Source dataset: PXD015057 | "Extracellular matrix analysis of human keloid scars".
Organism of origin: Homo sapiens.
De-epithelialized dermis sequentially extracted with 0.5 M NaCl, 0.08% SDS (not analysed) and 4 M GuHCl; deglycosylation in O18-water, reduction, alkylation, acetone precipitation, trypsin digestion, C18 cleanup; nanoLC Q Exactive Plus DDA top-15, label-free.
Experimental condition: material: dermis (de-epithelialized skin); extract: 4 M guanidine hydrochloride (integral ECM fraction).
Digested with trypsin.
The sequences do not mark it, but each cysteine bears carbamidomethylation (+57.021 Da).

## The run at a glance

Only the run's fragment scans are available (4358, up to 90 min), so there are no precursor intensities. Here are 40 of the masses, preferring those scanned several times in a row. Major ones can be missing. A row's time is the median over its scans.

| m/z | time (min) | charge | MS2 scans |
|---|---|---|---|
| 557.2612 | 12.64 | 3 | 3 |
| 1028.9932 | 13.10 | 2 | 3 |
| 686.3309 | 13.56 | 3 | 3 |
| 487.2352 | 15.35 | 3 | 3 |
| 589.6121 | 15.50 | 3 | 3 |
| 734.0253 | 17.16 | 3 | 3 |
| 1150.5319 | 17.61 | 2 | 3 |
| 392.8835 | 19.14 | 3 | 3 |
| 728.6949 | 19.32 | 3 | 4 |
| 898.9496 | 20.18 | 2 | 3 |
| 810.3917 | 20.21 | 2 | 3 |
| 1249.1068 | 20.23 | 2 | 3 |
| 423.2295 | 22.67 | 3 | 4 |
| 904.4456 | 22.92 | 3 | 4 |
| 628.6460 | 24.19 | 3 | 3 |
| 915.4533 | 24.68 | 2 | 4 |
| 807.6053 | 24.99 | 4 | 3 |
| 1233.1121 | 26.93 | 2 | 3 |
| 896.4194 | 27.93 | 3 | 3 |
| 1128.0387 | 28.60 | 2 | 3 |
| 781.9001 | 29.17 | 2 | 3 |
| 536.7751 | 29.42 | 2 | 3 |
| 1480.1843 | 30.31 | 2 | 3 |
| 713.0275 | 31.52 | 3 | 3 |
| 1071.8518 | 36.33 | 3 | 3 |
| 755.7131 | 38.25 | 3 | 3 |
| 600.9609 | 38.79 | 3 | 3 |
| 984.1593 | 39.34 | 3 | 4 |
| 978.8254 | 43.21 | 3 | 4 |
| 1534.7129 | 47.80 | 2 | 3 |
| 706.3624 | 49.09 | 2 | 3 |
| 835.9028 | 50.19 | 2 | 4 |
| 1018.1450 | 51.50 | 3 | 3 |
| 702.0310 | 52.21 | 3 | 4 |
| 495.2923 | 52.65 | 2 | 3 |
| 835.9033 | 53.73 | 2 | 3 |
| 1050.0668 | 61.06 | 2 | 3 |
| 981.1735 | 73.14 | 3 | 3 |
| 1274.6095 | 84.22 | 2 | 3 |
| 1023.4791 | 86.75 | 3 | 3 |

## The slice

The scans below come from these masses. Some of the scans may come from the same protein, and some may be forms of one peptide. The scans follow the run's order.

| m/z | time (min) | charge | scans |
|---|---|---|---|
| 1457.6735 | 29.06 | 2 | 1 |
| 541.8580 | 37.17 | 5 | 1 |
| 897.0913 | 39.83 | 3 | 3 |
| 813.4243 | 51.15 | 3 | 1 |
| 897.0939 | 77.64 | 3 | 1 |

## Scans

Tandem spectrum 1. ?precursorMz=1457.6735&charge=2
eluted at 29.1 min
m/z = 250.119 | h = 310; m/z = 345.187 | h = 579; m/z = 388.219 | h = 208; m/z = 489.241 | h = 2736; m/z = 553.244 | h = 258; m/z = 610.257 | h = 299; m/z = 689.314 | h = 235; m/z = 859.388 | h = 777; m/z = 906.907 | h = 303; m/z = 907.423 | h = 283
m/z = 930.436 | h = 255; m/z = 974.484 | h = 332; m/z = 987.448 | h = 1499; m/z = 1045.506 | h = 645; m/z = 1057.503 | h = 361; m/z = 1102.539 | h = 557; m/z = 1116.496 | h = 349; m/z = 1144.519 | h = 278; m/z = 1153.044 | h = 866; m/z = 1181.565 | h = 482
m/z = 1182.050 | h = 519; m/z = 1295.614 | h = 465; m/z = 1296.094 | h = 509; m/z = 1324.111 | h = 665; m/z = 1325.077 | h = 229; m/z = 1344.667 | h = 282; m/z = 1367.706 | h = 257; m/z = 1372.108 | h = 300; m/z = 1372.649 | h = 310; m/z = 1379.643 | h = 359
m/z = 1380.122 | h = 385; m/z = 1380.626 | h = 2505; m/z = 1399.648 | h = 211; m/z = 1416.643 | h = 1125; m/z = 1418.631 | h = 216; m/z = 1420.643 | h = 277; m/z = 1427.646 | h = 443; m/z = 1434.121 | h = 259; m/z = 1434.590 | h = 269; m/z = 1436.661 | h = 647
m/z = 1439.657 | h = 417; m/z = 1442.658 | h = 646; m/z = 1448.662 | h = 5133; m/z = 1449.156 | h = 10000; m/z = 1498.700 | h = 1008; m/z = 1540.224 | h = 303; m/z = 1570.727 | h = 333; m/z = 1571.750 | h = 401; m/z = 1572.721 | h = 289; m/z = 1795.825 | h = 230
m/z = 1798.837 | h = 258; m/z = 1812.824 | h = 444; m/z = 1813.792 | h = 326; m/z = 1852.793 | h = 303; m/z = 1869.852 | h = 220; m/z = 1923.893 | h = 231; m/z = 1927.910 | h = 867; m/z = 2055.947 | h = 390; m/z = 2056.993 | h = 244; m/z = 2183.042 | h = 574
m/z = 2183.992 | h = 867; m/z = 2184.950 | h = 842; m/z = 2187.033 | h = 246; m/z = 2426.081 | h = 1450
Call: GPP[Oxidation]GPMGPPGLAGP[Oxidation]PGESGREGAP[Oxidation]GAEGSP[Oxidation]GR
Confidence: 0.50
Competing matches: GP[Oxidation]PGPMGPPGLAGPP[Oxidation]GESGREGAP[Oxidation]GAEGSP[Oxidation]GR 0.25
Assignments, assuming the first:
m/z = 250.119 | h = 310 | id = b3-H2O+; m/z = 345.187 | h = 579 | id = y3+; m/z = 388.219 | h = 208 | id = unknown; m/z = 489.241 | h = 2736 | id = y5+; m/z = 553.244 | h = 258 | id = b6+; m/z = 610.257 | h = 299 | id = b7+; m/z = 689.314 | h = 235 | id = y7+; m/z = 859.388 | h = 777 | id = y9+; m/z = 906.907 | h = 303 | id = y19++; m/z = 907.423 | h = 283 | id = unknown
m/z = 930.436 | h = 255 | id = y10+; m/z = 974.484 | h = 332 | id = b11+; m/z = 987.448 | h = 1499 | id = y11+; m/z = 1045.506 | h = 645 | id = b12+; m/z = 1057.503 | h = 361 | id = unknown; m/z = 1102.539 | h = 557 | id = b13+; m/z = 1116.496 | h = 349 | id = y12+; m/z = 1144.519 | h = 278 | id = y25-NH3++; m/z = 1153.044 | h = 866 | id = y25++; m/z = 1181.565 | h = 482 | id = y26++
m/z = 1182.050 | h = 519 | id = unknown; m/z = 1295.614 | h = 465 | id = y28++; m/z = 1296.094 | h = 509 | id = unknown; m/z = 1324.111 | h = 665 | id = y29++; m/z = 1325.077 | h = 229 | id = unknown; m/z = 1344.667 | h = 282 | id = unknown; m/z = 1367.706 | h = 257 | id = unknown; m/z = 1372.108 | h = 300 | id = y30-NH3++; m/z = 1372.649 | h = 310 | id = unknown; m/z = 1379.643 | h = 359 | id = unknown
m/z = 1380.122 | h = 385 | id = unknown; m/z = 1380.626 | h = 2505 | id = y30++; m/z = 1399.648 | h = 211 | id = unknown; m/z = 1416.643 | h = 1125 | id = y15+; m/z = 1418.631 | h = 216 | id = unknown; m/z = 1420.643 | h = 277 | id = y31-NH3++; m/z = 1427.646 | h = 443 | id = unknown; m/z = 1434.121 | h = 259 | id = unknown; m/z = 1434.590 | h = 269 | id = unknown; m/z = 1436.661 | h = 647 | id = unknown
m/z = 1439.657 | h = 417 | id = unknown; m/z = 1442.658 | h = 646 | id = unknown; m/z = 1448.662 | h = 5133 | id = prec-H2O++; m/z = 1449.156 | h = 10000 | id = prec-NH3++; m/z = 1498.700 | h = 1008 | id = b17+; m/z = 1540.224 | h = 303 | id = unknown; m/z = 1570.727 | h = 333 | id = unknown; m/z = 1571.750 | h = 401 | id = unknown; m/z = 1572.721 | h = 289 | id = unknown; m/z = 1795.825 | h = 230 | id = unknown
m/z = 1798.837 | h = 258 | id = b20+; m/z = 1812.824 | h = 444 | id = y19+; m/z = 1813.792 | h = 326 | id = unknown; m/z = 1852.793 | h = 303 | id = y20-NH3+; m/z = 1869.852 | h = 220 | id = y20+; m/z = 1923.893 | h = 231 | id = unknown; m/z = 1927.910 | h = 867 | id = b21+; m/z = 2055.947 | h = 390 | id = b23+; m/z = 2056.993 | h = 244 | id = unknown; m/z = 2183.042 | h = 574 | id = unknown
m/z = 2183.992 | h = 867 | id = unknown; m/z = 2184.950 | h = 842 | id = unknown; m/z = 2187.033 | h = 246 | id = unknown; m/z = 2426.081 | h = 1450 | id = b27+

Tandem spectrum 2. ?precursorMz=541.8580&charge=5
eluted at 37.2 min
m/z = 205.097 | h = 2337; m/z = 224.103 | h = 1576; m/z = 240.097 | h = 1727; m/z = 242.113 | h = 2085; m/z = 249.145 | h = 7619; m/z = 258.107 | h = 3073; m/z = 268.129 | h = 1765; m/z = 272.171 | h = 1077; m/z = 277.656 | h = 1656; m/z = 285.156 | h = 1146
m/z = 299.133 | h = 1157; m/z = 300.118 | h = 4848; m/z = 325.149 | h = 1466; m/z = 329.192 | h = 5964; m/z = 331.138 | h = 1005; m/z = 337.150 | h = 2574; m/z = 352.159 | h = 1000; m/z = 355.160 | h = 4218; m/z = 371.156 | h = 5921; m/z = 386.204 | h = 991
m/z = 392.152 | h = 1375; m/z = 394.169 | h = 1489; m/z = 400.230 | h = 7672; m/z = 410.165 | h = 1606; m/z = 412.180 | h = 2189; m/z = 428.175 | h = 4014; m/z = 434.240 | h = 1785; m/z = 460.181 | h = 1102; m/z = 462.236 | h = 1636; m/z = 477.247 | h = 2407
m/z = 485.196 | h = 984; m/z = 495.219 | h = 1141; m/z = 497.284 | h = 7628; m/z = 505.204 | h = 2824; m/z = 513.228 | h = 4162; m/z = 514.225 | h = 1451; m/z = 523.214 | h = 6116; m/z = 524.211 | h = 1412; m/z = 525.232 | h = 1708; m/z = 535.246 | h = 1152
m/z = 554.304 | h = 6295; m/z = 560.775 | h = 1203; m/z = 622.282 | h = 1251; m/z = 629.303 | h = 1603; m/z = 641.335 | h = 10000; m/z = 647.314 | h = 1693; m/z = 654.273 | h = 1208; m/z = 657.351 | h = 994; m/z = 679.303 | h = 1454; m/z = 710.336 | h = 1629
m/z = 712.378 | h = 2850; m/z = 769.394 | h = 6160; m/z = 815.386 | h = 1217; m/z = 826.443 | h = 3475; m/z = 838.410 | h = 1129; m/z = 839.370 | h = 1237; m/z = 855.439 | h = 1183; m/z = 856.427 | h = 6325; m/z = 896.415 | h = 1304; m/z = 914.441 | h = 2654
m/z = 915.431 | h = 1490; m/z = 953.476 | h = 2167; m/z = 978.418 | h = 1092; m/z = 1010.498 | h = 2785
Call: GFSGLQGPP[Oxidation]GPP[Oxidation]GSP[Oxidation]GEQGPSGASGPAGPR
Confidence: 0.60
Competing matches: none close
Assignments:
m/z = 205.097 | h = 2337 | id = b2+; m/z = 224.103 | h = 1576 | id = int(GPS-H2O); m/z = 240.097 | h = 1727 | id = int(EQ-H2O); m/z = 242.113 | h = 2085 | id = int(GPS); m/z = 249.145 | h = 7619 | id = y5++; m/z = 258.107 | h = 3073 | id = int(EQ); m/z = 268.129 | h = 1765 | id = int(GPP[Oxidation]); m/z = 272.171 | h = 1077 | id = y2+; m/z = 277.656 | h = 1656 | id = y6++; m/z = 285.156 | h = 1146 | id = unknown
m/z = 299.133 | h = 1157 | id = int(GPSG); m/z = 300.118 | h = 4848 | id = int(P[Oxidation]GE); m/z = 325.149 | h = 1466 | id = int(GPP[Oxidation]G); m/z = 329.192 | h = 5964 | id = y3+; m/z = 331.138 | h = 1005 | id = b4-H2O+; m/z = 337.150 | h = 2574 | id = unknown; m/z = 352.159 | h = 1000 | id = unknown; m/z = 355.160 | h = 4218 | id = int(PP[Oxidation]GS); m/z = 371.156 | h = 5921 | id = int(P[Oxidation]GSP[Oxidation]); m/z = 386.204 | h = 991 | id = int(SGLQ)
m/z = 392.152 | h = 1375 | id = unknown; m/z = 394.169 | h = 1489 | id = unknown; m/z = 400.230 | h = 7672 | id = y4+; m/z = 410.165 | h = 1606 | id = unknown; m/z = 412.180 | h = 2189 | id = int(EQGP); m/z = 428.175 | h = 4014 | id = int(P[Oxidation]GEQ); m/z = 434.240 | h = 1785 | id = a5+; m/z = 460.181 | h = 1102 | id = unknown; m/z = 462.236 | h = 1636 | id = b5+; m/z = 477.247 | h = 2407 | id = y11++
m/z = 485.196 | h = 984 | id = int(P[Oxidation]GEQG); m/z = 495.219 | h = 1141 | id = unknown; m/z = 497.284 | h = 7628 | id = y5+; m/z = 505.204 | h = 2824 | id = unknown; m/z = 513.228 | h = 4162 | id = unknown; m/z = 514.225 | h = 1451 | id = unknown; m/z = 523.214 | h = 6116 | id = unknown; m/z = 524.211 | h = 1412 | id = unknown; m/z = 525.232 | h = 1708 | id = int(P[Oxidation]GPP[Oxidation]GS); m/z = 535.246 | h = 1152 | id = int(PP[Oxidation]GPP[Oxidation]G)
m/z = 554.304 | h = 6295 | id = y6+; m/z = 560.775 | h = 1203 | id = y13-H2O++; m/z = 622.282 | h = 1251 | id = unknown; m/z = 629.303 | h = 1603 | id = b7-H2O+; m/z = 641.335 | h = 10000 | id = y7+; m/z = 647.314 | h = 1693 | id = b7+; m/z = 654.273 | h = 1208 | id = unknown; m/z = 657.351 | h = 994 | id = unknown; m/z = 679.303 | h = 1454 | id = unknown; m/z = 710.336 | h = 1629 | id = y16-H2O++
m/z = 712.378 | h = 2850 | id = y8+; m/z = 769.394 | h = 6160 | id = y9+; m/z = 815.386 | h = 1217 | id = unknown; m/z = 826.443 | h = 3475 | id = unknown; m/z = 838.410 | h = 1129 | id = y10-H2O+; m/z = 839.370 | h = 1237 | id = y19-NH3++; m/z = 855.439 | h = 1183 | id = unknown; m/z = 856.427 | h = 6325 | id = y10+; m/z = 896.415 | h = 1304 | id = y20++; m/z = 914.441 | h = 2654 | id = b10+
m/z = 915.431 | h = 1490 | id = unknown; m/z = 953.476 | h = 2167 | id = y11+; m/z = 978.418 | h = 1092 | id = unknown; m/z = 1010.498 | h = 2785 | id = y12+

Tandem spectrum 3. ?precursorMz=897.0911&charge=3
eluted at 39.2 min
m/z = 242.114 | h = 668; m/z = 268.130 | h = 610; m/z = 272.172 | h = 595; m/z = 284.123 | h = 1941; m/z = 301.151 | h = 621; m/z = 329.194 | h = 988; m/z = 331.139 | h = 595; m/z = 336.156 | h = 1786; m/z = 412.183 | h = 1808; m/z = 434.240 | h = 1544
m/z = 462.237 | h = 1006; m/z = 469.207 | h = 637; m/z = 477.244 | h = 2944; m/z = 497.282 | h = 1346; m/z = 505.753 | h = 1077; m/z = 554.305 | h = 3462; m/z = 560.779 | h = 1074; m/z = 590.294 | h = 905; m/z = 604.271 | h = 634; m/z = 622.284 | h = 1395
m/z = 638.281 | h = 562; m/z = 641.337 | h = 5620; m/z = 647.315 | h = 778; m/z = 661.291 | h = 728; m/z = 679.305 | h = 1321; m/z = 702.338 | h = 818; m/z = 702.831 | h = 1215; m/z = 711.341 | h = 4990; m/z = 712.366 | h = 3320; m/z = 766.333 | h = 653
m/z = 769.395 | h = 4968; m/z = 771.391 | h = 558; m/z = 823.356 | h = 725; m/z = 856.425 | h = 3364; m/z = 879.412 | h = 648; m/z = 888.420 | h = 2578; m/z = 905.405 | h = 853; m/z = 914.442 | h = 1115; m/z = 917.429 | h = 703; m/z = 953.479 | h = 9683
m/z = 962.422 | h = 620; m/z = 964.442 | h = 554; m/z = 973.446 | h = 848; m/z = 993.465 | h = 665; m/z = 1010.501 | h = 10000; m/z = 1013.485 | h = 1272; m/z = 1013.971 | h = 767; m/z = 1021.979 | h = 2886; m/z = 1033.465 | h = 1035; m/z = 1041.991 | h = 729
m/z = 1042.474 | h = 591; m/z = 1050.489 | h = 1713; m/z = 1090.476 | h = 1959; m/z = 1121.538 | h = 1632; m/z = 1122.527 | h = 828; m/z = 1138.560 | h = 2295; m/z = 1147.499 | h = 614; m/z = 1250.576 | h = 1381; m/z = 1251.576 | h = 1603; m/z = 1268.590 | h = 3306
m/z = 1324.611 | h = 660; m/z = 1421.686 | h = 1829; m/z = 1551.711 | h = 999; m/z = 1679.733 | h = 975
Call: GFSGLQGPP[Oxidation]GPP[Oxidation]GSPGEQGPSGASGPAGPR
Confidence: 0.65
Competing matches: GFSGLQGPP[Oxidation]GP[Oxidation]PGSPGEQGPSGASGPAGPR 0.05
Assignments, assuming the first:
m/z = 242.114 | h = 668 | id = int(GSP); m/z = 268.130 | h = 610 | id = int(GPP[Oxidation]); m/z = 272.172 | h = 595 | id = y2+; m/z = 284.123 | h = 1941 | id = int(PGE); m/z = 301.151 | h = 621 | id = unknown; m/z = 329.194 | h = 988 | id = y3+; m/z = 331.139 | h = 595 | id = b4-H2O+; m/z = 336.156 | h = 1786 | id = unknown; m/z = 412.183 | h = 1808 | id = int(PGEQ); m/z = 434.240 | h = 1544 | id = a5+
m/z = 462.237 | h = 1006 | id = b5+; m/z = 469.207 | h = 637 | id = int(PGEQG); m/z = 477.244 | h = 2944 | id = y11++; m/z = 497.282 | h = 1346 | id = y5+; m/z = 505.753 | h = 1077 | id = y12++; m/z = 554.305 | h = 3462 | id = y6+; m/z = 560.779 | h = 1074 | id = y13-H2O++; m/z = 590.294 | h = 905 | id = b6+; m/z = 604.271 | h = 634 | id = unknown; m/z = 622.284 | h = 1395 | id = unknown
m/z = 638.281 | h = 562 | id = unknown; m/z = 641.337 | h = 5620 | id = y7+; m/z = 647.315 | h = 778 | id = b7+; m/z = 661.291 | h = 728 | id = unknown; m/z = 679.305 | h = 1321 | id = unknown; m/z = 702.338 | h = 818 | id = y16-H2O++; m/z = 702.831 | h = 1215 | id = y16-NH3++; m/z = 711.341 | h = 4990 | id = y16++; m/z = 712.366 | h = 3320 | id = y8+; m/z = 766.333 | h = 653 | id = unknown
m/z = 769.395 | h = 4968 | id = y9+; m/z = 771.391 | h = 558 | id = unknown; m/z = 823.356 | h = 725 | id = unknown; m/z = 856.425 | h = 3364 | id = y10+; m/z = 879.412 | h = 648 | id = y20-H2O++; m/z = 888.420 | h = 2578 | id = y20++; m/z = 905.405 | h = 853 | id = unknown; m/z = 914.442 | h = 1115 | id = b10+; m/z = 917.429 | h = 703 | id = unknown; m/z = 953.479 | h = 9683 | id = y11+
m/z = 962.422 | h = 620 | id = unknown; m/z = 964.442 | h = 554 | id = y22-H2O++; m/z = 973.446 | h = 848 | id = y22++; m/z = 993.465 | h = 665 | id = unknown; m/z = 1010.501 | h = 10000 | id = y12+; m/z = 1013.485 | h = 1272 | id = unknown; m/z = 1013.971 | h = 767 | id = unknown; m/z = 1021.979 | h = 2886 | id = y23++; m/z = 1033.465 | h = 1035 | id = unknown; m/z = 1041.991 | h = 729 | id = unknown
m/z = 1042.474 | h = 591 | id = unknown; m/z = 1050.489 | h = 1713 | id = y24++; m/z = 1090.476 | h = 1959 | id = unknown; m/z = 1121.538 | h = 1632 | id = y13-NH3+; m/z = 1122.527 | h = 828 | id = unknown; m/z = 1138.560 | h = 2295 | id = y13+; m/z = 1147.499 | h = 614 | id = unknown; m/z = 1250.576 | h = 1381 | id = b14-H2O+; m/z = 1251.576 | h = 1603 | id = b14-NH3+; m/z = 1268.590 | h = 3306 | id = b14+
m/z = 1324.611 | h = 660 | id = y15+; m/z = 1421.686 | h = 1829 | id = y16+; m/z = 1551.711 | h = 999 | id = b17+; m/z = 1679.733 | h = 975 | id = unknown

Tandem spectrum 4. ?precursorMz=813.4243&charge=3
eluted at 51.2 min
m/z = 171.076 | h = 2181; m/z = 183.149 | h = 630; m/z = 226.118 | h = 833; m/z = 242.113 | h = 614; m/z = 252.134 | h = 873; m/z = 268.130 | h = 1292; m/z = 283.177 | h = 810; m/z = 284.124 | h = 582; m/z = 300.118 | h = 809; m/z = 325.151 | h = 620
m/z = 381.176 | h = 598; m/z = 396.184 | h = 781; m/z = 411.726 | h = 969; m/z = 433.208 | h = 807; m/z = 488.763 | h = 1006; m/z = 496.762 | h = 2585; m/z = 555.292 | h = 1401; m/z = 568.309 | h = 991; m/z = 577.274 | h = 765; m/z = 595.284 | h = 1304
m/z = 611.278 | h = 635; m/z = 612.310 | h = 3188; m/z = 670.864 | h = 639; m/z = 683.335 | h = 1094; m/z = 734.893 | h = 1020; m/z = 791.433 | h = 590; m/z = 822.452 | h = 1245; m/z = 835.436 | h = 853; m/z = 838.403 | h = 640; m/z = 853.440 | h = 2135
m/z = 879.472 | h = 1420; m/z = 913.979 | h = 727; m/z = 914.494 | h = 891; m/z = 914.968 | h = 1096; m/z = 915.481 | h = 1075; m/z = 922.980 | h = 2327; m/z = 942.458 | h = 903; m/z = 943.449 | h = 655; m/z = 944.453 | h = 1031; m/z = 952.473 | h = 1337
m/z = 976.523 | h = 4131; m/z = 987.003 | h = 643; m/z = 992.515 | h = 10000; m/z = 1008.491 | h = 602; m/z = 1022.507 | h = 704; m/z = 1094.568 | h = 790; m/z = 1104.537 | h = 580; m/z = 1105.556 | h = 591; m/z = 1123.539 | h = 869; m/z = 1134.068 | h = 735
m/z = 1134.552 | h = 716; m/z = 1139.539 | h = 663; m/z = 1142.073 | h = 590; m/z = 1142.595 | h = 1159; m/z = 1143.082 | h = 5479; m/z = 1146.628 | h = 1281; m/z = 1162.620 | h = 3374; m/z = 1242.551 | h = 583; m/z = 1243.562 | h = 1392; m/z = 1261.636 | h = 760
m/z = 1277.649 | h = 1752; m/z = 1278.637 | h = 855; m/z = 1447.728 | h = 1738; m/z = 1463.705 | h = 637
Call: no peptide assigned

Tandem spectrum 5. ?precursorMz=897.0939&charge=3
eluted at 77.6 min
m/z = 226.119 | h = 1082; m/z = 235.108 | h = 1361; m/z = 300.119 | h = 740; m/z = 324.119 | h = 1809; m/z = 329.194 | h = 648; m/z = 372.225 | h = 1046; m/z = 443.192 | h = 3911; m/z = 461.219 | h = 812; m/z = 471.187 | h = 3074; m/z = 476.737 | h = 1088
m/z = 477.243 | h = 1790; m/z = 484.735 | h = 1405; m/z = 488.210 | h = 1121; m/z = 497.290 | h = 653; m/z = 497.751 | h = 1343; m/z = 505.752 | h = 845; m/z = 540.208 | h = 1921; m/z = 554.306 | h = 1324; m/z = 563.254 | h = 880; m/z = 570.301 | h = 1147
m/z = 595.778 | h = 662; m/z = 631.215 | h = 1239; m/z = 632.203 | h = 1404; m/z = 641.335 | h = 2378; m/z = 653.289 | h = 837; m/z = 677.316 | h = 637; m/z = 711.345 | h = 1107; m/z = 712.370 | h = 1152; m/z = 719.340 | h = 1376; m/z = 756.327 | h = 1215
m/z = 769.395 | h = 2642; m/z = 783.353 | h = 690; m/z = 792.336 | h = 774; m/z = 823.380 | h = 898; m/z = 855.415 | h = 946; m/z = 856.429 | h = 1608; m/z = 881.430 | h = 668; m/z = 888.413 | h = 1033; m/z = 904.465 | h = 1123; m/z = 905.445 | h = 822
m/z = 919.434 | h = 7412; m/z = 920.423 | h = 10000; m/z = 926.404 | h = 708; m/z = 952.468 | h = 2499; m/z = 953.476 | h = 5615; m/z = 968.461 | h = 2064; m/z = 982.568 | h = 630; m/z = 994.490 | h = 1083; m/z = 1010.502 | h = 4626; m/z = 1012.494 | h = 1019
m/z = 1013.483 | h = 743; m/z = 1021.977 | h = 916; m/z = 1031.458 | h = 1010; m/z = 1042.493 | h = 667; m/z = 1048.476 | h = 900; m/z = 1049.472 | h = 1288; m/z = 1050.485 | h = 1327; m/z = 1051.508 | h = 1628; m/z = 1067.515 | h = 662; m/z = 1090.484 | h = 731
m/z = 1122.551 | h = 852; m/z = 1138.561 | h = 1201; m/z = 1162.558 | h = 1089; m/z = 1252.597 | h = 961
Call: GFSGLQGPP[Oxidation]GPPGSP[Oxidation]GEQGPSGASGPAGPR
Confidence: 0.25
Competing matches: GFSGLQGPPGPP[Oxidation]GSP[Oxidation]GEQGPSGASGPAGPR 0.05
Assignments, assuming the first:
m/z = 226.119 | h = 1082 | id = int(GPA); m/z = 235.108 | h = 1361 | id = unknown; m/z = 300.119 | h = 740 | id = int(P[Oxidation]GE); m/z = 324.119 | h = 1809 | id = unknown; m/z = 329.194 | h = 648 | id = y3+; m/z = 372.225 | h = 1046 | id = unknown; m/z = 443.192 | h = 3911 | id = unknown; m/z = 461.219 | h = 812 | id = unknown; m/z = 471.187 | h = 3074 | id = unknown; m/z = 476.737 | h = 1088 | id = unknown
m/z = 477.243 | h = 1790 | id = y11++; m/z = 484.735 | h = 1405 | id = unknown; m/z = 488.210 | h = 1121 | id = unknown; m/z = 497.290 | h = 653 | id = y5+; m/z = 497.751 | h = 1343 | id = unknown; m/z = 505.752 | h = 845 | id = y12++; m/z = 540.208 | h = 1921 | id = unknown; m/z = 554.306 | h = 1324 | id = y6+; m/z = 563.254 | h = 880 | id = unknown; m/z = 570.301 | h = 1147 | id = unknown
m/z = 595.778 | h = 662 | id = unknown; m/z = 631.215 | h = 1239 | id = unknown; m/z = 632.203 | h = 1404 | id = unknown; m/z = 641.335 | h = 2378 | id = y7+; m/z = 653.289 | h = 837 | id = unknown; m/z = 677.316 | h = 637 | id = unknown; m/z = 711.345 | h = 1107 | id = unknown; m/z = 712.370 | h = 1152 | id = y8+; m/z = 719.340 | h = 1376 | id = y16++; m/z = 756.327 | h = 1215 | id = unknown
m/z = 769.395 | h = 2642 | id = y9+; m/z = 783.353 | h = 690 | id = unknown; m/z = 792.336 | h = 774 | id = unknown; m/z = 823.380 | h = 898 | id = unknown; m/z = 855.415 | h = 946 | id = unknown; m/z = 856.429 | h = 1608 | id = y10+; m/z = 881.430 | h = 668 | id = unknown; m/z = 888.413 | h = 1033 | id = y20++; m/z = 904.465 | h = 1123 | id = unknown; m/z = 905.445 | h = 822 | id = unknown
m/z = 919.434 | h = 7412 | id = unknown; m/z = 920.423 | h = 10000 | id = unknown; m/z = 926.404 | h = 708 | id = unknown; m/z = 952.468 | h = 2499 | id = unknown; m/z = 953.476 | h = 5615 | id = y11+; m/z = 968.461 | h = 2064 | id = unknown; m/z = 982.568 | h = 630 | id = unknown; m/z = 994.490 | h = 1083 | id = unknown; m/z = 1010.502 | h = 4626 | id = y12+; m/z = 1012.494 | h = 1019 | id = unknown
m/z = 1013.483 | h = 743 | id = unknown; m/z = 1021.977 | h = 916 | id = y23++; m/z = 1031.458 | h = 1010 | id = unknown; m/z = 1042.493 | h = 667 | id = unknown; m/z = 1048.476 | h = 900 | id = unknown; m/z = 1049.472 | h = 1288 | id = unknown; m/z = 1050.485 | h = 1327 | id = y24++; m/z = 1051.508 | h = 1628 | id = unknown; m/z = 1067.515 | h = 662 | id = unknown; m/z = 1090.484 | h = 731 | id = unknown
m/z = 1122.551 | h = 852 | id = unknown; m/z = 1138.561 | h = 1201 | id = y13+; m/z = 1162.558 | h = 1089 | id = y26-NH3++; m/z = 1252.597 | h = 961 | id = b14+

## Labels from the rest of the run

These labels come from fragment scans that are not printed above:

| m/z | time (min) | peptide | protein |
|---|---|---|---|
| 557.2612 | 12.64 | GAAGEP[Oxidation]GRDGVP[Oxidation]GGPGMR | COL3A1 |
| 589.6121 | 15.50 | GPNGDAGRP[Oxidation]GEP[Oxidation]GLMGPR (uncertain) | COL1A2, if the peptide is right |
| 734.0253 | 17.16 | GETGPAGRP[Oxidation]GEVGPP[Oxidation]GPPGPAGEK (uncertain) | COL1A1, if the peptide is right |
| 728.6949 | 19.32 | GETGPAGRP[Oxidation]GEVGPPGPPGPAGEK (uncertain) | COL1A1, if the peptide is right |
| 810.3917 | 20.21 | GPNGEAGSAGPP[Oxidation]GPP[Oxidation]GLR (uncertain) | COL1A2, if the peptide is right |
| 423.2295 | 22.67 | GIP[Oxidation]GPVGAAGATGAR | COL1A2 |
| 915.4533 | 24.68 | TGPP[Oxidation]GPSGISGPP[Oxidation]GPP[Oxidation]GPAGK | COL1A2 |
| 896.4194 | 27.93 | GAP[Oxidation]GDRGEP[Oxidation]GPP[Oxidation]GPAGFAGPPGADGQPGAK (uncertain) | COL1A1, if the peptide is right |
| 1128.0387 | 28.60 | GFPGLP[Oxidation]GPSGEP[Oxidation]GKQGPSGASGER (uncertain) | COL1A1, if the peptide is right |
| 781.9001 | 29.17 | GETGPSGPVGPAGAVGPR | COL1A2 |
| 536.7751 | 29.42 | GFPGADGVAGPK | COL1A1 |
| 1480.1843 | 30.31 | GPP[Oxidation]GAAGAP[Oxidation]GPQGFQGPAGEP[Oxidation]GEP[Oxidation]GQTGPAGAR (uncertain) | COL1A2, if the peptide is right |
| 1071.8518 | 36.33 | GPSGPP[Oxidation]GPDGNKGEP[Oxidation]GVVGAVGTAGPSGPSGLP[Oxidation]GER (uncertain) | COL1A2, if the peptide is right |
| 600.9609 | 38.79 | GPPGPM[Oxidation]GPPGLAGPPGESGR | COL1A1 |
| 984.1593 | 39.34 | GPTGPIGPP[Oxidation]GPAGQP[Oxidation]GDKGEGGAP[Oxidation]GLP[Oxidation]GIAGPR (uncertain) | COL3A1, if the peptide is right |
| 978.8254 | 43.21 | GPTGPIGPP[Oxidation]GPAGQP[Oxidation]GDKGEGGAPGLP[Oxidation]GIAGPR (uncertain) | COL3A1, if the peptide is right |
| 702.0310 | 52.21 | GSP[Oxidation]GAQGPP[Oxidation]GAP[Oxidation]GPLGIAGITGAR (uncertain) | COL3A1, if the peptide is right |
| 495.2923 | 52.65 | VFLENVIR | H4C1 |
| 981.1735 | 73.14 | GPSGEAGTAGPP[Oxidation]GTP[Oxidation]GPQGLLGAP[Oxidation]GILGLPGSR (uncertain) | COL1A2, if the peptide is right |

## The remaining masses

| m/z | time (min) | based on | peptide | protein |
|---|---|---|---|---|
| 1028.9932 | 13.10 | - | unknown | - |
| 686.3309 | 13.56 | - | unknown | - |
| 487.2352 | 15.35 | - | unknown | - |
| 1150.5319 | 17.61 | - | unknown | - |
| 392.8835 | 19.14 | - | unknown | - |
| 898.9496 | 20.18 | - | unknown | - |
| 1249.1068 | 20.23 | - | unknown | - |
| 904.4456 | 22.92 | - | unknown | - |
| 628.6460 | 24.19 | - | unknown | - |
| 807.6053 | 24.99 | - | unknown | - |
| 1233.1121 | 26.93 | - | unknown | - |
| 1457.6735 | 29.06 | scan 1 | GPP[Oxidation]GPMGPPGLAGP[Oxidation]PGESGREGAP[Oxidation]GAEGSP[Oxidation]GR (only a guess) | COL1A1, if the peptide is right |
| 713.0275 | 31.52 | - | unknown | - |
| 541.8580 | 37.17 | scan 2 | GFSGLQGPP[Oxidation]GPP[Oxidation]GSP[Oxidation]GEQGPSGASGPAGPR (uncertain) | COL1A1, if the peptide is right |
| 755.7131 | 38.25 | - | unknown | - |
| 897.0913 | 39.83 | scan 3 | GFSGLQGPP[Oxidation]GPP[Oxidation]GSPGEQGPSGASGPAGPR (uncertain) | COL1A1, if the peptide is right |
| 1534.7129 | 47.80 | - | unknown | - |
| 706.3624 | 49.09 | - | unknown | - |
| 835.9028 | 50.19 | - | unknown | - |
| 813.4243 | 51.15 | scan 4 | unknown | - |
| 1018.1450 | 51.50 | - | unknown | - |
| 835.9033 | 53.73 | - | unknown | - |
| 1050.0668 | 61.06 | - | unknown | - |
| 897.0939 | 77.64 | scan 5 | GFSGLQGPP[Oxidation]GPPGSP[Oxidation]GEQGPSGASGPAGPR (only a guess) | COL1A1, if the peptide is right |
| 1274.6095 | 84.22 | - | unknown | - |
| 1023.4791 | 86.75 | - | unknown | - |